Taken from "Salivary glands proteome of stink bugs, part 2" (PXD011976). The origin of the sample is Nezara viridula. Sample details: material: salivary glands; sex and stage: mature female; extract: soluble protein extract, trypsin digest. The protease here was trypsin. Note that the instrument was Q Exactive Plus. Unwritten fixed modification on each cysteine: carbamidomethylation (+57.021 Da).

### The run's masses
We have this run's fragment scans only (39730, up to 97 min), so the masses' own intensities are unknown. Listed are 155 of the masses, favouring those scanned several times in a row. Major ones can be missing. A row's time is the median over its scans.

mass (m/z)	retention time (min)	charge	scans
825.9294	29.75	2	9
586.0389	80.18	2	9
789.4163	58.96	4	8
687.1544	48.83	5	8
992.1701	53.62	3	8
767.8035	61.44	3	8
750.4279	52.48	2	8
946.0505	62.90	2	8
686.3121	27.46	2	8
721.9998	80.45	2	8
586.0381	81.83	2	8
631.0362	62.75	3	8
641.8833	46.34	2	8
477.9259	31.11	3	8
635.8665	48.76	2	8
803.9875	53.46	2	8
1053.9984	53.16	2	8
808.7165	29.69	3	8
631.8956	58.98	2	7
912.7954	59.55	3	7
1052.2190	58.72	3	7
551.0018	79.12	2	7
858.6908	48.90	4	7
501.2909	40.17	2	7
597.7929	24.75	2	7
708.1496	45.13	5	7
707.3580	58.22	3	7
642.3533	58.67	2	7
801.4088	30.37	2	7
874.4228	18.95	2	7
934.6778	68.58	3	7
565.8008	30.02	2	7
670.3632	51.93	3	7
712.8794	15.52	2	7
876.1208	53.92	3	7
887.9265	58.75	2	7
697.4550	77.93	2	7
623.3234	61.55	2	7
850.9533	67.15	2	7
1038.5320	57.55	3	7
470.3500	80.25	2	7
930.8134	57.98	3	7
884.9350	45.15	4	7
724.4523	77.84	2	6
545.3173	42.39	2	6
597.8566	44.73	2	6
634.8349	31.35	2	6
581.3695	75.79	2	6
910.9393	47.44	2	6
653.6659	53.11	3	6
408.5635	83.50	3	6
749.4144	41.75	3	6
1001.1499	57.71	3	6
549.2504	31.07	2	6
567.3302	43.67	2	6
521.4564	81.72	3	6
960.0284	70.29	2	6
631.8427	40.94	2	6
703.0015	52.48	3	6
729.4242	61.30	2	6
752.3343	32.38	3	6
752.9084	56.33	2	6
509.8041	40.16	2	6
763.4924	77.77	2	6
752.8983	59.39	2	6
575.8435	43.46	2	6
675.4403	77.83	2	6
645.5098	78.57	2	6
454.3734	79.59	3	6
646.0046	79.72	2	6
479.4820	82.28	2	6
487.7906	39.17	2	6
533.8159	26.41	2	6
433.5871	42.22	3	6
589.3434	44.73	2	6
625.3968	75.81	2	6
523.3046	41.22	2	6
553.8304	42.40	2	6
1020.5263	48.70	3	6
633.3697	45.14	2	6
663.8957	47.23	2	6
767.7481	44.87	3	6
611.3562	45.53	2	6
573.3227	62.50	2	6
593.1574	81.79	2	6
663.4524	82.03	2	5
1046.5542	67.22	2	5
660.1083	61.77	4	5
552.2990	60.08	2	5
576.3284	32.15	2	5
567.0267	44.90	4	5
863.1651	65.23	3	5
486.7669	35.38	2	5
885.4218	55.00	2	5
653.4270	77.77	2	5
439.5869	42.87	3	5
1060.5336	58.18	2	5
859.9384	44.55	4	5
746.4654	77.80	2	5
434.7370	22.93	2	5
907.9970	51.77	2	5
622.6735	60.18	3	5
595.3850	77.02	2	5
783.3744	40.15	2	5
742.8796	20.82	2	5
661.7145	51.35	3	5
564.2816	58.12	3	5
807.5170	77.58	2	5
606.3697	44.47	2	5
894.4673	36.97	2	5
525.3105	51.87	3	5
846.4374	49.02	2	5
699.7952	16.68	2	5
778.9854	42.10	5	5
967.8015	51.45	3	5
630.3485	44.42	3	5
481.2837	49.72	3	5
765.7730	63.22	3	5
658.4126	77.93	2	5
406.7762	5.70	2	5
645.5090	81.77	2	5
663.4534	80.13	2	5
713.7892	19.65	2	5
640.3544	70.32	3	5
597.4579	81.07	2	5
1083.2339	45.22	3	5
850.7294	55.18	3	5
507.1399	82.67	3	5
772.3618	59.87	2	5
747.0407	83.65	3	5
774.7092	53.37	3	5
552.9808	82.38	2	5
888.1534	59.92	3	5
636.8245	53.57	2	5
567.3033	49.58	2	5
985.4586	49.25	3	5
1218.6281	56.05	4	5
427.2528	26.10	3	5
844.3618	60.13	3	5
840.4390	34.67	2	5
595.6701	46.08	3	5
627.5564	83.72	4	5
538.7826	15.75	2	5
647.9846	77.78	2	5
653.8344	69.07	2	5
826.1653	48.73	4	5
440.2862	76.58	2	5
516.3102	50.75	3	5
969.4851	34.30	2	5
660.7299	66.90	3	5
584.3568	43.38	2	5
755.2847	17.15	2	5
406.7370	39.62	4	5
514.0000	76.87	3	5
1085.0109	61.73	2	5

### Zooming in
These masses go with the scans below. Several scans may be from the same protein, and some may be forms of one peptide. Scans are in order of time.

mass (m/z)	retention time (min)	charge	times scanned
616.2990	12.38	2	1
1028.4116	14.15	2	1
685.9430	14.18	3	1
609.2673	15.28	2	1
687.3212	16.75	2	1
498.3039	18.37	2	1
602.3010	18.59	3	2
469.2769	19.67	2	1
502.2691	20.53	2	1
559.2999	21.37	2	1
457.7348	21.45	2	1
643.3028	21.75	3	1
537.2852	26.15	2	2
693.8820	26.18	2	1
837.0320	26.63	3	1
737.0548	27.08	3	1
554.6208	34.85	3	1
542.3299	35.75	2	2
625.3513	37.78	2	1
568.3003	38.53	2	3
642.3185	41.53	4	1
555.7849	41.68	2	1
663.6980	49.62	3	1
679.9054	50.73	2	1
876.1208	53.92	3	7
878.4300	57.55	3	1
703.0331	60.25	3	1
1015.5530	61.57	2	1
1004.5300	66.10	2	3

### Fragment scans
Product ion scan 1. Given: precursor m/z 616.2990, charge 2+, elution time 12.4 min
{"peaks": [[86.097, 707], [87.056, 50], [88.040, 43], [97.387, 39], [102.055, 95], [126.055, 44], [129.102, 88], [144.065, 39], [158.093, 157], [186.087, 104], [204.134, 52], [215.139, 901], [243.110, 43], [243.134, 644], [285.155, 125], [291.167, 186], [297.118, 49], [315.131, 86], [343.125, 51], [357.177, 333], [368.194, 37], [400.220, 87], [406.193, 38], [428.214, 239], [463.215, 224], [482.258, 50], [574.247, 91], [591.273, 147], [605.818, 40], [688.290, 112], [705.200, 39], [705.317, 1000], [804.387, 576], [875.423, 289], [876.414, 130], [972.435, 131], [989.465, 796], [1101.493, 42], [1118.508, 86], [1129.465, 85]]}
Proposed peptide: LENAVNQGDSGK [near certain, 99%]
Peak labels:
mz,ion
204.13,y(2)+
291.17,y(3)+
406.19,y(4)+
463.22,y(5)+
591.27,y(6)+
705.32,y(7)+
804.39,y(8)+
875.42,y(9)+
989.47,y(10)+
1118.51,y(11)+
243.13,b(2)+
357.18,b(3)+
428.21,b(4)+
129.10,y(1)-H2O+
574.25,y(6)-NH3+
688.29,y(7)-NH3+
972.44,y(10)-NH3+
215.14,a(2)+
400.22,a(4)+
158.09,internal NA-CO
186.09,internal NA
243.11,internal NQ
285.16,internal NAV
297.12,internal ENA-H2O
315.13,internal ENA
86.10,imm L/I
87.06,imm N
88.04,imm D
102.06,imm E

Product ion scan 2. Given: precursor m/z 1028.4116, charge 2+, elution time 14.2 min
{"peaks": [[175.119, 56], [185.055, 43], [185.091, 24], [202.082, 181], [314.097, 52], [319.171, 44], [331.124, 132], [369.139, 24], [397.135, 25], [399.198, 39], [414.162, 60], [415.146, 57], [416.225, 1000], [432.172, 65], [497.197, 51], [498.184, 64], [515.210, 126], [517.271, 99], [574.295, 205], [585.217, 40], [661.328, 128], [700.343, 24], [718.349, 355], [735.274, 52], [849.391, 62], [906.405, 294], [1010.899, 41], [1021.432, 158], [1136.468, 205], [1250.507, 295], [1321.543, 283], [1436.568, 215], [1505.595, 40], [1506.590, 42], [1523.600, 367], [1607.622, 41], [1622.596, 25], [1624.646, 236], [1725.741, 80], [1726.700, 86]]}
Proposed peptide: SNETTSDANDDGMGSGTPGSR [near certain, 99%]
Peak labels:
mz,ion
175.12,y(1)+
319.17,y(3)+
416.23,y(4)+
517.27,y(5)+
574.30,y(6)+
661.33,y(7)+
718.35,y(8)+
849.39,y(9)+
906.41,y(10)+
1021.43,y(11)+
1136.47,y(12)+
1250.51,y(13)+
1321.54,y(14)+
1436.57,y(15)+
1523.60,y(16)+
1624.65,y(17)+
202.08,b(2)+
331.12,b(3)+
432.17,b(4)+
735.27,b(7)+
399.20,y(4)-NH3+
700.34,y(8)-H2O+
1505.60,y(16)-H2O+
1506.59,y(16)-NH3+
1607.62,y(17)-NH3+
185.06,b(2)-NH3+
314.10,b(3)-NH3+
414.16,b(4)-H2O+
415.15,b(4)-NH3+
515.21,b(5)-H2O+
1622.60,b(17)-H2O+

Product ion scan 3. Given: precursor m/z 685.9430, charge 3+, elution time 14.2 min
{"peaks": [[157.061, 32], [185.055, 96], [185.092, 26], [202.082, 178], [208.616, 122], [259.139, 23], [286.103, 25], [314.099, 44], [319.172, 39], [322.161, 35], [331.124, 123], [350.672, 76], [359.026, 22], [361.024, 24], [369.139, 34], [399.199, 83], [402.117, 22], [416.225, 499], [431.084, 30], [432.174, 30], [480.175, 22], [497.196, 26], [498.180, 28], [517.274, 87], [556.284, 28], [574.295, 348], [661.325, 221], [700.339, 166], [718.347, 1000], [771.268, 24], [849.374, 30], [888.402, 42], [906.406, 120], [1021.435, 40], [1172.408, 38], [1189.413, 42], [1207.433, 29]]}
The same neutral mass as scan 2, in a different charge state and at about the same time. The peaks in common include that scan's y(3)+, y(4)+, y(5)+, y(6)+, y(7)+, y(8)+, y(10)+ and y(11)+.
Proposed peptide: SNETTSDANDDGMGSGTPGSR [near certain, 99%]
Peak labels:
mz,ion
319.17,y(3)+
416.23,y(4)+
208.62,y(4)++
517.27,y(5)+
259.14,y(5)++
574.30,y(6)+
661.33,y(7)+
718.35,y(8)+
906.41,y(10)+
1021.44,y(11)+
202.08,b(2)+
331.12,b(3)+
432.17,b(4)+
1207.43,b(12)+
399.20,y(4)-NH3+
556.28,y(6)-H2O+
322.16,y(7)-H2O++
700.34,y(8)-H2O+
350.67,y(8)-H2O++
888.40,y(10)-H2O+
185.06,b(2)-NH3+
314.10,b(3)-NH3+
1189.41,b(12)-H2O+

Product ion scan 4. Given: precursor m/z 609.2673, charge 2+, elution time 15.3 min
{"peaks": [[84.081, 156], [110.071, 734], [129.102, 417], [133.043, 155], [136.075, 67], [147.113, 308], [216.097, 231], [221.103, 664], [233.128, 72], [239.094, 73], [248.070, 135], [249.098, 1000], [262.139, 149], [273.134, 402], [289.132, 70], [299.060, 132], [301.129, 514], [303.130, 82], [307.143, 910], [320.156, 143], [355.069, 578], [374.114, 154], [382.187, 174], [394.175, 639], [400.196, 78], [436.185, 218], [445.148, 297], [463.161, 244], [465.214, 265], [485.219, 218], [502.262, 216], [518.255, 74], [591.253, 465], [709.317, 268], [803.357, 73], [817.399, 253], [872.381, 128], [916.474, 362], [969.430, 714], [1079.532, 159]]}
Proposed peptide: [-17.0265]-QHPYSSVCEK [very likely, 90%]; alternatively [-17.0265]-QHPYSSVECK [long shot, 5%]
The peaks leave doubt about the order of one residue pair.
Peak labels (top candidate):
mz,ion
147.11,y(1)+
436.19,y(3)+
709.32,y(6)+
872.38,y(7)+
969.43,y(8)+
485.22,y(8)++
249.10,b(2)+
129.10,y(1)-H2O+
303.13,y(5)-NH3++
221.10,a(2)+
84.08,imm K-NH3
110.07,imm H
133.04,imm C(cam)
136.08,imm Y

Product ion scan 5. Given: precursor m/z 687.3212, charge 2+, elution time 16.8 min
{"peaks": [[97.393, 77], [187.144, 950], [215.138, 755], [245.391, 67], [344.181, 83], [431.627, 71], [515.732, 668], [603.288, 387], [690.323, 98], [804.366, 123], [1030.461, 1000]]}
Proposed peptide: TLEPENSPNNMK [very likely, 90%]
Peak labels:
mz,ion
603.29,y(5)+
690.32,y(6)+
804.37,y(7)+
1030.46,y(9)+
515.73,y(9)++
215.14,b(2)+
344.18,b(3)+
187.14,a(2)+

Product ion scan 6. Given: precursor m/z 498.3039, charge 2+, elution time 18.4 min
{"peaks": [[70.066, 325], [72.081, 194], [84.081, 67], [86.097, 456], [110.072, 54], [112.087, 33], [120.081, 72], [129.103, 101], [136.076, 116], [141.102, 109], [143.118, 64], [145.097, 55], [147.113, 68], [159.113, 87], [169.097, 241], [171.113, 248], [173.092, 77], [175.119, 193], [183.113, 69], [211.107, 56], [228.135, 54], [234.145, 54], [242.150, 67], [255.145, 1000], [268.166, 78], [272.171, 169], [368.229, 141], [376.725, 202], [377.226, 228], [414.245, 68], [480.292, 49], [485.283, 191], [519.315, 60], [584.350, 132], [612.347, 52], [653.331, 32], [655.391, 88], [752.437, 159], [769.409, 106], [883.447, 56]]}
Proposed peptide: no reliable match

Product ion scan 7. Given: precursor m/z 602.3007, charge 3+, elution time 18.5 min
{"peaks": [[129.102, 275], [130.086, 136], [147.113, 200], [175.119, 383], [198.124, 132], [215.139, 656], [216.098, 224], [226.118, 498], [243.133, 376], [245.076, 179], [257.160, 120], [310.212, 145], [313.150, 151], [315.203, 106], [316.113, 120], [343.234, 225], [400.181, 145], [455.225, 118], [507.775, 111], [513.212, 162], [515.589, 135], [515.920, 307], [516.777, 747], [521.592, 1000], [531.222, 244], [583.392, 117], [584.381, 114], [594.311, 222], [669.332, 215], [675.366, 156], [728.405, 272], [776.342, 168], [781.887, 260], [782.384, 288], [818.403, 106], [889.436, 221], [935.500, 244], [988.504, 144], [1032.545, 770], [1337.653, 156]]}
Proposed peptide: IEPQSSMPPEQHTPVK [very likely, 90%]
Peak labels:
mz,ion
147.11,y(1)+
343.23,y(3)+
935.50,y(8)+
1032.55,y(9)+
516.78,y(9)++
1337.65,y(12)+
669.33,y(12)++
781.89,y(14)++
521.59,y(14)+++
243.13,b(2)+
129.10,y(1)-H2O+
130.09,y(1)-NH3+
507.78,y(9)-H2O++
215.14,a(2)+
313.15,internal PQS
400.18,internal PQSS
531.22,internal PQSSM
782.38,y(14)++ M+1

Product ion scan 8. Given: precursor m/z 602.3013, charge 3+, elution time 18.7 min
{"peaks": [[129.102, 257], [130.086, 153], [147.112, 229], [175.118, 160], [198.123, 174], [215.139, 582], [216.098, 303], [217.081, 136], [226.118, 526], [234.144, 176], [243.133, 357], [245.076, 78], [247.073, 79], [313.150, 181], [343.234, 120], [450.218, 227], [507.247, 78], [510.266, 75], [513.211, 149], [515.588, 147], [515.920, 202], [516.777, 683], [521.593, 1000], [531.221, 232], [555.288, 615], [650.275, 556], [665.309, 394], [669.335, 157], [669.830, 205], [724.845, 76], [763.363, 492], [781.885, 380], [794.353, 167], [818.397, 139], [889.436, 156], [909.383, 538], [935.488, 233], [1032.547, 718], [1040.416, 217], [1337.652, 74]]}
The same precursor as scan 7 and at about the same time. Shared peaks include that scan's y(3)+, y(8)+, y(9)+, y(9)++, y(12)+, y(12)++, y(14)++ and y(14)+++.
Proposed peptide: IEPQSSMPPEQHTPVK [very likely, 90%]
Peak labels:
mz,ion
147.11,y(1)+
343.23,y(3)+
935.49,y(8)+
1032.55,y(9)+
516.78,y(9)++
1337.65,y(12)+
669.34,y(12)++
781.89,y(14)++
521.59,y(14)+++
243.13,b(2)+
129.10,y(1)-H2O+
130.09,y(1)-NH3+
724.85,y(13)-NH3++
215.14,a(2)+
313.15,internal PQS
531.22,internal PQSSM

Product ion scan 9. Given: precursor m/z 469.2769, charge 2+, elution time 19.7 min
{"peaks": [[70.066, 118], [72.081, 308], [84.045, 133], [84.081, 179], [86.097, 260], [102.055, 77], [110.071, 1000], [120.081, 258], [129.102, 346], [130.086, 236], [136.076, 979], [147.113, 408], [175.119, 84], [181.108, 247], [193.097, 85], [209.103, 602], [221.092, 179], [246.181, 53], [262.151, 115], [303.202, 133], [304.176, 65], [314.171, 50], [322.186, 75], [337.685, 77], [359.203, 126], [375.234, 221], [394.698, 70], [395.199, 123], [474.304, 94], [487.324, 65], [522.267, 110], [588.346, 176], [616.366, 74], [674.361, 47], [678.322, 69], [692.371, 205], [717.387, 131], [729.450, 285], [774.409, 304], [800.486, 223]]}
Proposed peptide: HALEALGVK [near certain, 99%]
Peak labels:
mz,ion
147.11,y(1)+
246.18,y(2)+
303.20,y(3)+
487.32,y(5)+
616.37,y(6)+
729.45,y(7)+
800.49,y(8)+
209.10,b(2)+
322.19,b(3)+
522.27,b(5)+
692.37,b(7)+
129.10,y(1)-H2O+
130.09,y(1)-NH3+
304.18,b(3)-H2O+
674.36,b(7)-H2O+
337.69,b(7)-H2O++
181.11,a(2)+
314.17,internal ALE
72.08,imm V
84.05,imm E-H2O
84.08,imm K-NH3
86.10,imm L/I
102.06,imm E
110.07,imm H

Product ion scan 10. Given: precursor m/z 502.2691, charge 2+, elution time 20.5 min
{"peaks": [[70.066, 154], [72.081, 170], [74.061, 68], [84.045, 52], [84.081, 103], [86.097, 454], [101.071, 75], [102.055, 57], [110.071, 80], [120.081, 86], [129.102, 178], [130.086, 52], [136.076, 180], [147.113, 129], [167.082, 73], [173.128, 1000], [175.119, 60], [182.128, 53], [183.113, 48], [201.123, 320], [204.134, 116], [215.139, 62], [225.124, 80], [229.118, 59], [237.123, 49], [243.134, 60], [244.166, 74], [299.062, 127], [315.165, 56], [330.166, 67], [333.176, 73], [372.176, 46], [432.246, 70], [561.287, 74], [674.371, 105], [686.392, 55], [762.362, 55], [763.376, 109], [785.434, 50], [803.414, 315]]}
Proposed peptide: TVEIEVEGK [near certain, 99%]
Peak labels:
mz,ion
147.11,y(1)+
204.13,y(2)+
333.18,y(3)+
432.25,y(4)+
561.29,y(5)+
674.37,y(6)+
803.41,y(7)+
201.12,b(2)+
330.17,b(3)+
129.10,y(1)-H2O+
130.09,y(1)-NH3+
315.17,y(3)-H2O+
183.11,b(2)-H2O+
74.06,a(1)+
173.13,a(2)+
215.14,internal EI-CO
225.12,internal EI-H2O
229.12,internal VE
243.13,internal EI
372.18,internal EIE
72.08,imm V
84.05,imm E-H2O
84.08,imm K-NH3
86.10,imm L/I
102.06,imm E

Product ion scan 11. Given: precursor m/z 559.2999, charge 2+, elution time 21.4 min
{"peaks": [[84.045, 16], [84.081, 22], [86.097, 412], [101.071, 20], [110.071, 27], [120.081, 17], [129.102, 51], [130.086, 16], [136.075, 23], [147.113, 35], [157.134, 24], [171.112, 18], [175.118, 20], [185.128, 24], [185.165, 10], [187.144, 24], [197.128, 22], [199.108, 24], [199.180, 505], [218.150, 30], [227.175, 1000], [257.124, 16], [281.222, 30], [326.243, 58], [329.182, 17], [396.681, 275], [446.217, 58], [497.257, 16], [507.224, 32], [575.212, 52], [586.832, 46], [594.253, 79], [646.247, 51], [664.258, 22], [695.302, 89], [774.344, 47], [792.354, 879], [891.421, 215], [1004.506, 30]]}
Proposed peptide: ILVPTSCEAK [near certain, 99%]
Peak labels:
mz,ion
147.11,y(1)+
218.15,y(2)+
507.22,y(4)+
594.25,y(5)+
695.30,y(6)+
792.35,y(7)+
396.68,y(7)++
891.42,y(8)+
446.22,y(8)++
1004.51,y(9)+
227.18,b(2)+
326.24,b(3)+
129.10,y(1)-H2O+
130.09,y(1)-NH3+
329.18,y(3)-H2O+
774.34,y(7)-H2O+
199.18,a(2)+
171.11,internal PT-CO
197.13,internal VP
199.11,internal PT
575.21,internal PTSCE
646.25,internal PTSCEA
84.05,imm E-H2O
84.08,imm K-NH3
86.10,imm L/I

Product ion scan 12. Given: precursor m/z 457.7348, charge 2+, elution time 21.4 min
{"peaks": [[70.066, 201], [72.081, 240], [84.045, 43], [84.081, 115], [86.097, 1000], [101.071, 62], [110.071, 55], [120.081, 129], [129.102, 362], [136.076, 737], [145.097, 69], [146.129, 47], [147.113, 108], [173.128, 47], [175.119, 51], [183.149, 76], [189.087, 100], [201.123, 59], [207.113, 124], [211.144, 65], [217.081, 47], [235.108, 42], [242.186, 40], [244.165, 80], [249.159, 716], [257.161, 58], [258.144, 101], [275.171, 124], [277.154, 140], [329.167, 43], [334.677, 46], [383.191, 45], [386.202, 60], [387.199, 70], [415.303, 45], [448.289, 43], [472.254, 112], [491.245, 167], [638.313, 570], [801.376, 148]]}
Proposed peptide: LYFSEQK [near certain, 99%]
Peak labels:
mz,ion
147.11,y(1)+
275.17,y(2)+
491.25,y(4)+
638.31,y(5)+
801.38,y(6)+
277.15,b(2)+
129.10,y(1)-H2O+
257.16,y(2)-H2O+
258.14,y(2)-NH3+
386.20,y(3)-H2O+
249.16,a(2)+
189.09,internal SE-CO
207.11,internal FS-CO
217.08,internal SE
235.11,internal FS
84.05,imm E-H2O
84.08,imm K-NH3
86.10,imm L/I
101.07,imm Q
120.08,imm F
136.08,imm Y

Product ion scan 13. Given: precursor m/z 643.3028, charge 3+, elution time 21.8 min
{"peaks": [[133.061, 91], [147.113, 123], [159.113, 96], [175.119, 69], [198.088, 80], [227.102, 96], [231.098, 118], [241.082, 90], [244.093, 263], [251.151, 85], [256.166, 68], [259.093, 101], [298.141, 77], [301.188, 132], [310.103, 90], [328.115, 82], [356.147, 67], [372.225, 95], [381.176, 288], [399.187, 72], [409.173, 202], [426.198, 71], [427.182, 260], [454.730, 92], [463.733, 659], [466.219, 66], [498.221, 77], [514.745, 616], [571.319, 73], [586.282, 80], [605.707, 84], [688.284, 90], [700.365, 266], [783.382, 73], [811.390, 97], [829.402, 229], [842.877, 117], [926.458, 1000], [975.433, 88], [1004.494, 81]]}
Proposed peptide: EESVAGDVTNPEEQAAGPK [near certain, 99%]
Peak labels:
mz,ion
147.11,y(1)+
301.19,y(3)+
372.23,y(4)+
571.32,y(6)+
700.37,y(7)+
829.40,y(8)+
926.46,y(9)+
463.73,y(9)++
259.09,b(2)+
688.28,b(7)+
811.39,y(8)-H2O+
454.73,y(9)-H2O++
783.38,y(16)-NH3++
241.08,b(2)-H2O+
328.12,b(3)-H2O+
427.18,b(4)-H2O+
498.22,b(5)-H2O+
231.10,a(2)+
227.10,internal PE
244.09,internal AGD
356.15,internal PEE

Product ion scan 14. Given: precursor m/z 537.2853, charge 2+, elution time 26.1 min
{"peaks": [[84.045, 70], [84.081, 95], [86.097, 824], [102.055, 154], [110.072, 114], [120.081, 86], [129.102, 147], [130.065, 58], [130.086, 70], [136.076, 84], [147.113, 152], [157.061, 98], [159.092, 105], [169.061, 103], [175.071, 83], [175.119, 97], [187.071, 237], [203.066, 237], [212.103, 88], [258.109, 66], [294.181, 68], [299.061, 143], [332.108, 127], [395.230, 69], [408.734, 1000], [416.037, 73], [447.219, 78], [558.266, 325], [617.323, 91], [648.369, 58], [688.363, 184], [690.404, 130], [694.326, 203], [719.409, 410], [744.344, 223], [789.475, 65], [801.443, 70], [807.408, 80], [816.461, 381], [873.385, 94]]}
Proposed peptide: EGAPPNLTFK [near certain, 99%]
Peak labels:
mz,ion
147.11,y(1)+
294.18,y(2)+
395.23,y(3)+
719.41,y(6)+
816.46,y(7)+
408.73,y(7)++
187.07,b(2)+
258.11,b(3)+
129.10,y(1)-H2O+
130.09,y(1)-NH3+
169.06,b(2)-H2O+
102.06,a(1)+
212.10,internal PN
84.05,imm E-H2O
84.08,imm K-NH3
86.10,imm L/I
120.08,imm F
Likely co-fragmented peptide: SDEWGYYR (2+, m/z 538.23): y(1)+ 175.12, b(2)+ 203.07, b(3)+ 332.11, y(4)+ 558.27, y(5)+ 744.34, y(6)+ 873.39

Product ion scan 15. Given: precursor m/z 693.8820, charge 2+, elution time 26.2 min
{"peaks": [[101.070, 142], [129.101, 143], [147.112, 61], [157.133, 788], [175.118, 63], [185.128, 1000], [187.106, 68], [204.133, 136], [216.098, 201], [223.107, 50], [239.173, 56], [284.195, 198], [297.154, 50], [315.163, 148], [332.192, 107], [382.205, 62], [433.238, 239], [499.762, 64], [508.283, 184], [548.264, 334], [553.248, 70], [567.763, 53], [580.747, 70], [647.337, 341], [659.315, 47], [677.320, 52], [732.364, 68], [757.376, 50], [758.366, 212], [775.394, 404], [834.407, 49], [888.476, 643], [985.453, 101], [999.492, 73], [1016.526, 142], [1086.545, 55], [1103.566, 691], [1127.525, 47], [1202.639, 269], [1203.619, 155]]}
Proposed peptide: AIVSQLQVDTQGK [near certain, 99%]
Peak labels:
mz,ion
147.11,y(1)+
204.13,y(2)+
332.19,y(3)+
433.24,y(4)+
548.26,y(5)+
647.34,y(6)+
775.39,y(7)+
888.48,y(8)+
1016.53,y(9)+
1103.57,y(10)+
1202.64,y(11)+
185.13,b(2)+
284.20,b(3)+
129.10,y(1)-H2O+
187.11,y(2)-NH3+
315.16,y(3)-NH3+
757.38,y(7)-H2O+
758.37,y(7)-NH3+
999.49,y(9)-NH3+
499.76,y(9)-H2O++
1086.55,y(10)-NH3+
157.13,a(2)+
216.10,internal SQ
101.07,imm Q

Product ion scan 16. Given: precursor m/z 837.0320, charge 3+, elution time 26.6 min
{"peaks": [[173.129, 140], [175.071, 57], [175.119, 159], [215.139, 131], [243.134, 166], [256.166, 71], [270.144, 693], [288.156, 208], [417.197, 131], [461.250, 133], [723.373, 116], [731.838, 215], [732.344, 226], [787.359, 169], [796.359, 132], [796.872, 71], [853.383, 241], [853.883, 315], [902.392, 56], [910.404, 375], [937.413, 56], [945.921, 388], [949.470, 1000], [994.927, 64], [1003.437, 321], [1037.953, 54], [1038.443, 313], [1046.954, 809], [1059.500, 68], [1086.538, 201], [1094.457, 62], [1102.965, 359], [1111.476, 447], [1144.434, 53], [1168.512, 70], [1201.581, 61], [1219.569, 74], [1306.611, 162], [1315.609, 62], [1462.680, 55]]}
Proposed peptide: SSIESDANNEFNDHPEYVQSAR [near certain, 99%]
Peak labels:
mz,ion
175.12,y(1)+
461.25,y(4)+
723.37,y(6)+
949.47,y(8)+
1086.54,y(9)+
1201.58,y(10)+
1315.61,y(11)+
1462.68,y(12)+
731.84,y(12)++
796.36,y(13)++
853.38,y(14)++
910.40,y(15)++
945.92,y(16)++
1003.44,y(17)++
1046.95,y(18)++
1111.48,y(19)++
175.07,b(2)+
288.16,b(3)+
417.20,b(4)+
787.36,y(13)-H2O++
937.41,y(16)-NH3++
994.93,y(17)-NH3++
1037.95,y(18)-H2O++
1038.44,y(18)-NH3++
1102.97,y(19)-NH3++
270.14,b(3)-H2O+
215.14,internal IE-CO
243.13,internal IE
732.34,y(12)++ M+1
853.88,y(14)++ M+1

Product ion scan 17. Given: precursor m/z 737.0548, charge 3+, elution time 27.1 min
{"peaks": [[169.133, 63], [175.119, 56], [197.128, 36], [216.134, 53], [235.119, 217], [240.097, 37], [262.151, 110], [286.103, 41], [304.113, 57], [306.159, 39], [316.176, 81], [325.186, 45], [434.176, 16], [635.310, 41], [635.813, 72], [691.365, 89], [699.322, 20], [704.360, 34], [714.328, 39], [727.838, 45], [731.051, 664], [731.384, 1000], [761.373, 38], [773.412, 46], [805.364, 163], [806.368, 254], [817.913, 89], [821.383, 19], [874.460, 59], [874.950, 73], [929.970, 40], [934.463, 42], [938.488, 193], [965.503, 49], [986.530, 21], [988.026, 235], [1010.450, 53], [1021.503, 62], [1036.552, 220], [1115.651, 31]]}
Proposed peptide: HPVQLLNQIRPGSQYSESR [near certain, 99%]
Peak labels:
mz,ion
175.12,y(1)+
262.15,y(2)+
1010.45,y(9)+
704.36,y(12)++
761.37,y(13)++
817.91,y(14)++
874.46,y(15)++
938.49,y(16)++
988.03,y(17)++
1036.55,y(18)++
691.37,y(18)+++
235.12,b(2)+
929.97,y(16)-NH3++
316.18,b(3)-H2O+
965.50,b(17)-H2O++
731.05,precursor-H2O+++
731.38,precursor-NH3+++
169.13,internal PV-CO
197.13,internal PV
286.10,internal SES-H2O
304.11,internal SES
325.19,internal PVQ

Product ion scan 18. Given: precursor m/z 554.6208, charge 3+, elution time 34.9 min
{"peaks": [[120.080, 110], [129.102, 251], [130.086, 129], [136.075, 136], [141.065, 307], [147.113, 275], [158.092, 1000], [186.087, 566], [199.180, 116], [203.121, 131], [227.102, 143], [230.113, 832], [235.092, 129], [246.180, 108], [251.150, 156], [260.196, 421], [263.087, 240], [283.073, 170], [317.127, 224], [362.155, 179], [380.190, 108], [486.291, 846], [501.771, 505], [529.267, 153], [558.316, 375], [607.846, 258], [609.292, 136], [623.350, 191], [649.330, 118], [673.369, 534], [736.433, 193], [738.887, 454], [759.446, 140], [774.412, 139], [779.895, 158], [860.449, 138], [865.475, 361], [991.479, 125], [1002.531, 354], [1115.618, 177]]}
Proposed peptide: NAMMVLHELHPELK [near certain, 99%]
Peak labels:
mz,ion
147.11,y(1)+
260.20,y(2)+
486.29,y(4)+
623.35,y(5)+
736.43,y(6)+
865.48,y(7)+
1002.53,y(8)+
501.77,y(8)++
1115.62,y(9)+
558.32,y(9)++
607.85,y(10)++
673.37,y(11)++
738.89,y(12)++
774.41,y(13)++
186.09,b(2)+
317.13,b(3)+
129.10,y(1)-H2O+
130.09,y(1)-NH3+
158.09,a(2)+
227.10,internal PE
235.09,internal MM-CO
251.15,internal LH
263.09,internal MM
362.16,internal MMV
380.19,internal LHE

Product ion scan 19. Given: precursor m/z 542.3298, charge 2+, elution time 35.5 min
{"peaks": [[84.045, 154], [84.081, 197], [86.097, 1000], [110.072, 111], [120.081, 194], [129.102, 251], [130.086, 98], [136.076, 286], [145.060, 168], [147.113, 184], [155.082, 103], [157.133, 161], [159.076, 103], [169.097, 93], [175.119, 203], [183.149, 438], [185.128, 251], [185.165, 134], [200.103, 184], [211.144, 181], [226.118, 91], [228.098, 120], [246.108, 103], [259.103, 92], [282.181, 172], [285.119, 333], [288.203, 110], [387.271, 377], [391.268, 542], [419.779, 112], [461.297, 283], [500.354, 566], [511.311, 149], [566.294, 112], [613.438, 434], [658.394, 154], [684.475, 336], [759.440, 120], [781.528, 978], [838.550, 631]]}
Proposed peptide: SGTGPALLVIR [near certain, 99%]
Peak labels:
mz,ion
175.12,y(1)+
288.20,y(2)+
387.27,y(3)+
500.35,y(4)+
613.44,y(5)+
684.48,y(6)+
781.53,y(7)+
391.27,y(7)++
838.55,y(8)+
419.78,y(8)++
145.06,b(2)+
246.11,b(3)+
461.30,y(9)-H2O++
228.10,b(3)-H2O+
285.12,b(4)-H2O+
566.29,b(7)-H2O+
155.08,internal GP
157.13,internal AL-CO
159.08,internal GT
169.10,internal PA
185.13,internal AL
226.12,internal GPA
282.18,internal PAL
86.10,imm L/I

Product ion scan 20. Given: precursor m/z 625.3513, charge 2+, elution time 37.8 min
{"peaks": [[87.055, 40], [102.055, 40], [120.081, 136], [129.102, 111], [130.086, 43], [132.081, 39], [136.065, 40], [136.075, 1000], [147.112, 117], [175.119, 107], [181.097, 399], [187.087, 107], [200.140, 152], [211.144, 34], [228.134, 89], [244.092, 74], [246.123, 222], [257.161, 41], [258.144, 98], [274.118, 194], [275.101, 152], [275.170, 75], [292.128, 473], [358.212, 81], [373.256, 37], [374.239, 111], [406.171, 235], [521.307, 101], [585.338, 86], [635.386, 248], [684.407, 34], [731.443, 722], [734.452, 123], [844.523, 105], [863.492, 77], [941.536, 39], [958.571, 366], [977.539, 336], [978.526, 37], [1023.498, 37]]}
Proposed peptide: YQNLPLFVQK [near certain, 99%]
Peak labels:
mz,ion
147.11,y(1)+
275.17,y(2)+
374.24,y(3)+
521.31,y(4)+
731.44,y(6)+
844.52,y(7)+
958.57,y(8)+
292.13,b(2)+
406.17,b(3)+
129.10,y(1)-H2O+
130.09,y(1)-NH3+
257.16,y(2)-H2O+
258.14,y(2)-NH3+
941.54,y(8)-NH3+
274.12,b(2)-H2O+
275.10,b(2)-NH3+
200.14,internal NL-CO
211.14,internal LP
228.13,internal NL
358.21,internal PLF
585.34,internal PLFVQ
87.06,imm N
120.08,imm F
136.08,imm Y
Likely co-fragmented peptide: SWNEVYVVVR (2+, m/z 625.83): y(1)+ 175.12, y(3)+ 373.26, y(5)+ 635.39, y(6)+ 734.45, y(7)+ 863.49, y(8)+ 977.54

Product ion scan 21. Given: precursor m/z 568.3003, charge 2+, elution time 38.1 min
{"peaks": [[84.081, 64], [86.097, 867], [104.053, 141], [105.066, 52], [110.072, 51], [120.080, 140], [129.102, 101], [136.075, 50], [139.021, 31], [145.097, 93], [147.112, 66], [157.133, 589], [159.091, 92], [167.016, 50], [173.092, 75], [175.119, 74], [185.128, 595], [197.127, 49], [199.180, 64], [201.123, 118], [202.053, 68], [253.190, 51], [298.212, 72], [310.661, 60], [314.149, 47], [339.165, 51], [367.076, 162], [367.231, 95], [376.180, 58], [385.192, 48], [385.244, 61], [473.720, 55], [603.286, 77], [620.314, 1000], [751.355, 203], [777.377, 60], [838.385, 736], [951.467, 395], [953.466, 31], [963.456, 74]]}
Proposed peptide: ALLSMPNSFR [near certain, 99%]
Peak labels:
mz,ion
175.12,y(1)+
620.31,y(5)+
310.66,y(5)++
751.36,y(6)+
376.18,y(6)++
838.39,y(7)+
951.47,y(8)+
185.13,b(2)+
298.21,b(3)+
385.24,b(4)+
603.29,y(5)-NH3+
367.23,b(4)-H2O+
157.13,a(2)+
201.12,internal LS
86.10,imm L/I
104.05,imm M
120.08,imm F

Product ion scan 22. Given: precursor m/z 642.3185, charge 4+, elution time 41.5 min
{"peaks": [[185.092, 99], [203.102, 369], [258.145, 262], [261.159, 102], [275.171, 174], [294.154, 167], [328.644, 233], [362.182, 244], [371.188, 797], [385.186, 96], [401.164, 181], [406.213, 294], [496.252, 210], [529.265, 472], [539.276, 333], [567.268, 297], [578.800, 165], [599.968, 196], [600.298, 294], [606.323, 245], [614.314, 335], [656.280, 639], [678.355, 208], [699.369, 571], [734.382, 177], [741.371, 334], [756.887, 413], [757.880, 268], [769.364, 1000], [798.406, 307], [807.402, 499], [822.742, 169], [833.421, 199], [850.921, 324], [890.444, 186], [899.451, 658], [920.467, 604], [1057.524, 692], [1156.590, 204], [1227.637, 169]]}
Proposed peptide: TTGVHCIPSTDGLAVHWQSLMQK [near certain, 99%]
Peak labels:
mz,ion
275.17,y(2)+
406.21,y(3)+
606.32,y(5)+
734.38,y(6)+
920.47,y(7)+
1057.52,y(8)+
529.27,y(8)++
1156.59,y(9)+
578.80,y(9)++
1227.64,y(10)+
614.31,y(10)++
699.37,y(12)++
756.89,y(13)++
807.40,y(14)++
850.92,y(15)++
899.45,y(16)++
599.97,y(16)+++
203.10,b(2)+
496.25,b(5)+
656.28,b(6)+
328.64,b(6)++
769.36,b(7)+
385.19,b(7)++
258.15,y(2)-NH3+
798.41,y(14)-H2O++
890.44,y(16)-H2O++
185.09,b(2)-H2O+
741.37,a(7)+
294.15,internal GVH
401.16,internal PSTD
600.30,y(16)+++ M+1

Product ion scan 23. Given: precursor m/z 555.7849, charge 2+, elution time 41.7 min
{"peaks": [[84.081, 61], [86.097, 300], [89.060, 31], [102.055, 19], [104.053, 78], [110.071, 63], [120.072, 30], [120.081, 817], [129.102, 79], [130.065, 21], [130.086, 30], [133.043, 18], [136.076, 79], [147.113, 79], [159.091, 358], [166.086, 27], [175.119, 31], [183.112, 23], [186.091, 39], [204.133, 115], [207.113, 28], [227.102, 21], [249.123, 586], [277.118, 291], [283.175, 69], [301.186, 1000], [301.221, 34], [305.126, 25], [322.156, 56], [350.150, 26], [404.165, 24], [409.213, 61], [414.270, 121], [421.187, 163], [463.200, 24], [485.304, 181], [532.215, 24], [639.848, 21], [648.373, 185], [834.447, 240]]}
Proposed peptide: FEWYALPGK [near certain, 99%]
Peak labels:
mz,ion
147.11,y(1)+
204.13,y(2)+
301.19,y(3)+
414.27,y(4)+
485.30,y(5)+
648.37,y(6)+
834.45,y(7)+
277.12,b(2)+
463.20,b(3)+
129.10,y(1)-H2O+
130.09,y(1)-NH3+
283.18,y(3)-H2O+
409.21,y(7)-NH3++
249.12,a(2)+
322.16,internal WY-CO
350.15,internal WY
421.19,internal WYA
84.08,imm K-NH3
86.10,imm L/I
102.06,imm E
120.08,imm F
136.08,imm Y
159.09,imm W

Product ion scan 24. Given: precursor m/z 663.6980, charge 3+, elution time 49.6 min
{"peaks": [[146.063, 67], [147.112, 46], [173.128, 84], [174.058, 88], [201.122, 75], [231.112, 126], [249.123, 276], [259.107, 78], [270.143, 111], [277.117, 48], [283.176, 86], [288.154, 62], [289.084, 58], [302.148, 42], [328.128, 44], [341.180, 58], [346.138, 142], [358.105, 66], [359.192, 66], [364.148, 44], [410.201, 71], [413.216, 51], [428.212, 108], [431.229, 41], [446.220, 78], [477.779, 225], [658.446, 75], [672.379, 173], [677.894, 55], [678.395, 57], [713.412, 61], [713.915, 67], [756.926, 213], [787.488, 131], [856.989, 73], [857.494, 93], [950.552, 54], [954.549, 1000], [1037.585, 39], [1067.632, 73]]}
Proposed peptide: not identified

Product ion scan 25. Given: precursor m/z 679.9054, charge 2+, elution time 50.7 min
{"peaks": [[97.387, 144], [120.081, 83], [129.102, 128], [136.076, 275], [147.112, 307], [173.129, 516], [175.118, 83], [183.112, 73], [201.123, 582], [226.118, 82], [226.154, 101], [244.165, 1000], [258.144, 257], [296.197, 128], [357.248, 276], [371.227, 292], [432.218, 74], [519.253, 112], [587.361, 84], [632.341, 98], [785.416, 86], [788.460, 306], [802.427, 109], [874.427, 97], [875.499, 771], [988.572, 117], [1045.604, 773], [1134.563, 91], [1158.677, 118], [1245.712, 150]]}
Proposed peptide: ISLGLSGNFLLPK [near certain, 99%]
Peak labels:
mz,ion
147.11,y(1)+
244.17,y(2)+
357.25,y(3)+
788.46,y(7)+
875.50,y(8)+
988.57,y(9)+
1045.60,y(10)+
1158.68,y(11)+
1245.71,y(12)+
201.12,b(2)+
371.23,b(4)+
129.10,y(1)-H2O+
226.15,y(2)-H2O+
183.11,b(2)-H2O+
296.20,b(3)-H2O+
173.13,a(2)+
258.14,internal SLG
120.08,imm F

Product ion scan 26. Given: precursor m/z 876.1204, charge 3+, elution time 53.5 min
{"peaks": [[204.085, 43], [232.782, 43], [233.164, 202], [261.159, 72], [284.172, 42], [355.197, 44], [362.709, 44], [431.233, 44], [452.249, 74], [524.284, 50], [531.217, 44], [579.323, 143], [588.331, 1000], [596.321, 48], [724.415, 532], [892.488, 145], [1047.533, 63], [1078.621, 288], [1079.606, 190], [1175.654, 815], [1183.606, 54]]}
Proposed peptide: LFSEWQSQGFQLPPSGLPPVFHK [very likely, 90%]
Peak labels:
mz,ion
284.17,y(2)+
431.23,y(3)+
724.42,y(6)+
362.71,y(6)++
1175.65,y(11)+
588.33,y(11)++
1183.61,y(21)++
261.16,b(2)+
579.32,y(11)-H2O++
233.16,a(2)+
355.20,internal PSGL
452.25,internal PPSGL
531.22,internal SEWQ

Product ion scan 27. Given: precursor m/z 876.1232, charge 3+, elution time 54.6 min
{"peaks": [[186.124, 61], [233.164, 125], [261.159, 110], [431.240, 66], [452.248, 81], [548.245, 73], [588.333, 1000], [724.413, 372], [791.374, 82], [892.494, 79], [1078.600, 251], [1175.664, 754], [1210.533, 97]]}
The same precursor as scan 26. Shared peaks include that scan's b(2)+, y(3)+, y(6)+, y(11)+ and y(11)++.
Proposed peptide: LFSEWQSQGFQLPPSGLPPVFHK [very likely, 90%]
Peak labels:
mz,ion
431.24,y(3)+
724.41,y(6)+
1078.60,y(10)+
1175.66,y(11)+
588.33,y(11)++
261.16,b(2)+
791.37,b(6)+
233.16,a(2)+
452.25,internal PPSGL

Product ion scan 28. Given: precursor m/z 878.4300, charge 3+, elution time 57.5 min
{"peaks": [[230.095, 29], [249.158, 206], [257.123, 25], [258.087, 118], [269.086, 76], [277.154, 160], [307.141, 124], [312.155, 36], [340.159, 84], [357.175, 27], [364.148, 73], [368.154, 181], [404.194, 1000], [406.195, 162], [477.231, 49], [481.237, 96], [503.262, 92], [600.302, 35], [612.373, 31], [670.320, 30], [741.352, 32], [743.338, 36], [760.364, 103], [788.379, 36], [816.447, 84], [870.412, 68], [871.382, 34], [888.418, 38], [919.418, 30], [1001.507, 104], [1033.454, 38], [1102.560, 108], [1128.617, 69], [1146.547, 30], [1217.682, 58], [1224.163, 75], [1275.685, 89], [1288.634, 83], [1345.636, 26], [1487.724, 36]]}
Proposed peptide: IYEAPDVMNLAQWTLQQEVPCK [near certain, 99%]
Peak labels:
mz,ion
307.14,y(2)+
404.19,y(3)+
503.26,y(4)+
760.36,y(6)+
888.42,y(7)+
1001.51,y(8)+
1102.56,y(9)+
1288.63,y(10)+
1487.72,y(12)+
277.15,b(2)+
406.20,b(3)+
477.23,b(4)+
788.38,b(7)+
919.42,b(8)+
1033.45,b(9)+
1146.55,b(10)+
1345.64,b(12)+
743.34,y(6)-NH3+
870.41,y(7)-H2O+
871.38,y(7)-NH3+
249.16,a(2)+
230.10,internal PC-CO
257.12,internal QQ
258.09,internal PC
312.16,internal PDV
357.18,internal QEV
364.15,internal YEA
670.32,internal PDVMNL

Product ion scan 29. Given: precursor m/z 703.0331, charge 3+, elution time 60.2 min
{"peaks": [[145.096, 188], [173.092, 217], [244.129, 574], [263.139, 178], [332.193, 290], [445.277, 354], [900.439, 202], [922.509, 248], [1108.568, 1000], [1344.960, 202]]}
Proposed peptide: TAAVWEEIVGESYNIIGQK [very likely, 90%]
Peak labels:
mz,ion
332.19,y(3)+
445.28,y(4)+
1108.57,y(10)+
173.09,b(2)+
244.13,b(3)+
900.44,b(8)+
145.10,a(2)+

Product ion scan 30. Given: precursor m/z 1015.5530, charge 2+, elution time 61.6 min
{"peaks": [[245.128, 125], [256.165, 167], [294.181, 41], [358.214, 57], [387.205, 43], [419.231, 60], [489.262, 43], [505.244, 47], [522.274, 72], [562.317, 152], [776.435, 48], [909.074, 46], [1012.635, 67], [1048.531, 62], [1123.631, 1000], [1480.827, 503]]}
Proposed peptide: GVVYMPFIPPSMNPVILR [toss-up, 60%]; alternatively something else [toss-up, 40%]
Peak labels:
mz,ion
1123.63,y(10)+
562.32,y(10)++
1480.83,y(13)+
256.17,b(3)+
419.23,b(4)+
245.13,internal PF
358.21,internal PFI

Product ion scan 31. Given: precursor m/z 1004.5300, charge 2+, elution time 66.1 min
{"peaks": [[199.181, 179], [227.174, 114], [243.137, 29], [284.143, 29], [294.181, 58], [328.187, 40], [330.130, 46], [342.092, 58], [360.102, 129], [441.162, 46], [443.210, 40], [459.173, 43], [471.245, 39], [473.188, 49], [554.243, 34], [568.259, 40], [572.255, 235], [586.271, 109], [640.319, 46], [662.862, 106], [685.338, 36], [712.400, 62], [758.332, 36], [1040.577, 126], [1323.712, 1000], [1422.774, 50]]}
Proposed peptide: LIEDDVPWGSLASFALFK [very likely, 90%]
Peak labels:
mz,ion
294.18,y(2)+
712.40,y(6)+
1040.58,y(10)+
1323.71,y(12)+
1422.77,y(13)+
227.17,b(2)+
471.25,b(4)+
586.27,b(5)+
685.34,b(6)+
568.26,b(5)-H2O+
199.18,a(2)+
330.13,internal DDV
342.09,internal EDD-H2O
360.10,internal EDD
459.17,internal EDDV
473.19,internal IEDD

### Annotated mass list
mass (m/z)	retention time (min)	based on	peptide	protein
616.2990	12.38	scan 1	LENAVNQGDSGK	Vitellogenin (A0A9P0E0R0)
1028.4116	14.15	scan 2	SNETTSDANDDGMGSGTPGSR	DRBM domain-containing protein (A0A9P0HDN6)
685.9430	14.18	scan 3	SNETTSDANDDGMGSGTPGSR	DRBM domain-containing protein (A0A9P0HDN6)
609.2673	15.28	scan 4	[-17.0265]-QHPYSSVCEK	Vitellogenin (A0A9P0E0R0)
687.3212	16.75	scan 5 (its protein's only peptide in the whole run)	TLEPENSPNNMK	RDD domain-containing protein (A0A9P0HEN0) (rests on one peptide)
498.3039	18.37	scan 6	unlabelled	-
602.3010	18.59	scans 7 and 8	IEPQSSMPPEQHTPVK	DRBM domain-containing protein (A0A9P0HDN6)
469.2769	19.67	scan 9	HALEALGVK	DRBM domain-containing protein (A0A9P0HDN6)
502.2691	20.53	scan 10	TVEIEVEGK	DRBM domain-containing protein (A0A9P0HDN6)
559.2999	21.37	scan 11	ILVPTSCEAK	Vitellogenin (A0A9P0E0R0)
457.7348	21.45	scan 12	LYFSEQK	Vitellogenin (A0A9P0E0R0)
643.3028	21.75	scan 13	EESVAGDVTNPEEQAAGPK	DRBM domain-containing protein (A0A9P0HDN6)
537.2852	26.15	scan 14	EGAPPNLTFK	DRBM domain-containing protein (A0A9P0HDN6)
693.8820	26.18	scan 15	AIVSQLQVDTQGK	Vitellogenin (A0A9P0E0R0)
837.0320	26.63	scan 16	SSIESDANNEFNDHPEYVQSAR	Vitellogenin (A0A9P0E0R0)
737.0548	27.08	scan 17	HPVQLLNQIRPGSQYSESR	DRBM domain-containing protein (A0A9P0HDN6)
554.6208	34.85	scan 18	NAMMVLHELHPELK	DRBM domain-containing protein (A0A9P0HDN6)
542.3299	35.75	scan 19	SGTGPALLVIR	Vitellogenin (A0A9P0E0R0)
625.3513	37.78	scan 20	YQNLPLFVQK	Vitellogenin (A0A9P0E0R0)
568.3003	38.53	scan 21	ALLSMPNSFR	Vitellogenin (A0A9P0E0R0)
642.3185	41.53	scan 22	TTGVHCIPSTDGLAVHWQSLMQK	Vitellogenin (A0A9P0E0R0)
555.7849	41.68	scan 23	FEWYALPGK	Vitellogenin (A0A9P0E0R0)
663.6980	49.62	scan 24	unlabelled	-
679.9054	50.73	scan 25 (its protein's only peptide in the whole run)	ISLGLSGNFLLPK	Uncharacterized protein (A0A9P0H3X6) (rests on one peptide)
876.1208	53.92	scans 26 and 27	LFSEWQSQGFQLPPSGLPPVFHK	DRBM domain-containing protein (A0A9P0HDN6)
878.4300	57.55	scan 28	IYEAPDVMNLAQWTLQQEVPCK	Nucleoporin SEH1 (A0A9P0E6D7)
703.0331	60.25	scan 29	TAAVWEEIVGESYNIIGQK	Nucleoporin SEH1 (A0A9P0E6D7)
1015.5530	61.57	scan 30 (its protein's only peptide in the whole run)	GVVYMPFIPPSMNPVILR (uncertain)	Activator of basal transcription 1 (A0A9P0HEP2), if the peptide is right (rests on one peptide)
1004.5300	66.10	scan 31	LIEDDVPWGSLASFALFK	DRBM domain-containing protein (A0A9P0HDN6)

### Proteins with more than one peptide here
- Scans 1, 4, 11, 12, 15, 16, 19, 20, 21, 22 and 23: 11 peptides of Vitellogenin (NEZAVI_LOCUS339, A0A9P0E0R0). These scans cover residues 134-146, 516-522, 548-558, 662-673, 782-803, 1384-1393, 1424-1433, 1638-1646, 1672-1681, 1820-1842 and 1859-1868 of its 1868 residues.
- Scans 2, 3, 7, 8, 9, 10, 13, 14, 17, 18, 26, 27 and 31: 10 peptides of DRBM domain-containing protein (NEZAVI_LOCUS9285, A0A9P0HDN6). These scans cover residues 117-132, 138-158, 196-209, 225-233, 295-313, 320-360, 375-403 and 430-438 of its 440 residues.
- Scans 28 and 29: 2 peptides of Nucleoporin SEH1 (NEZAVI_LOCUS3801, A0A9P0E6D7). These scans cover residues 85-103 and 143-164 of its 406 residues.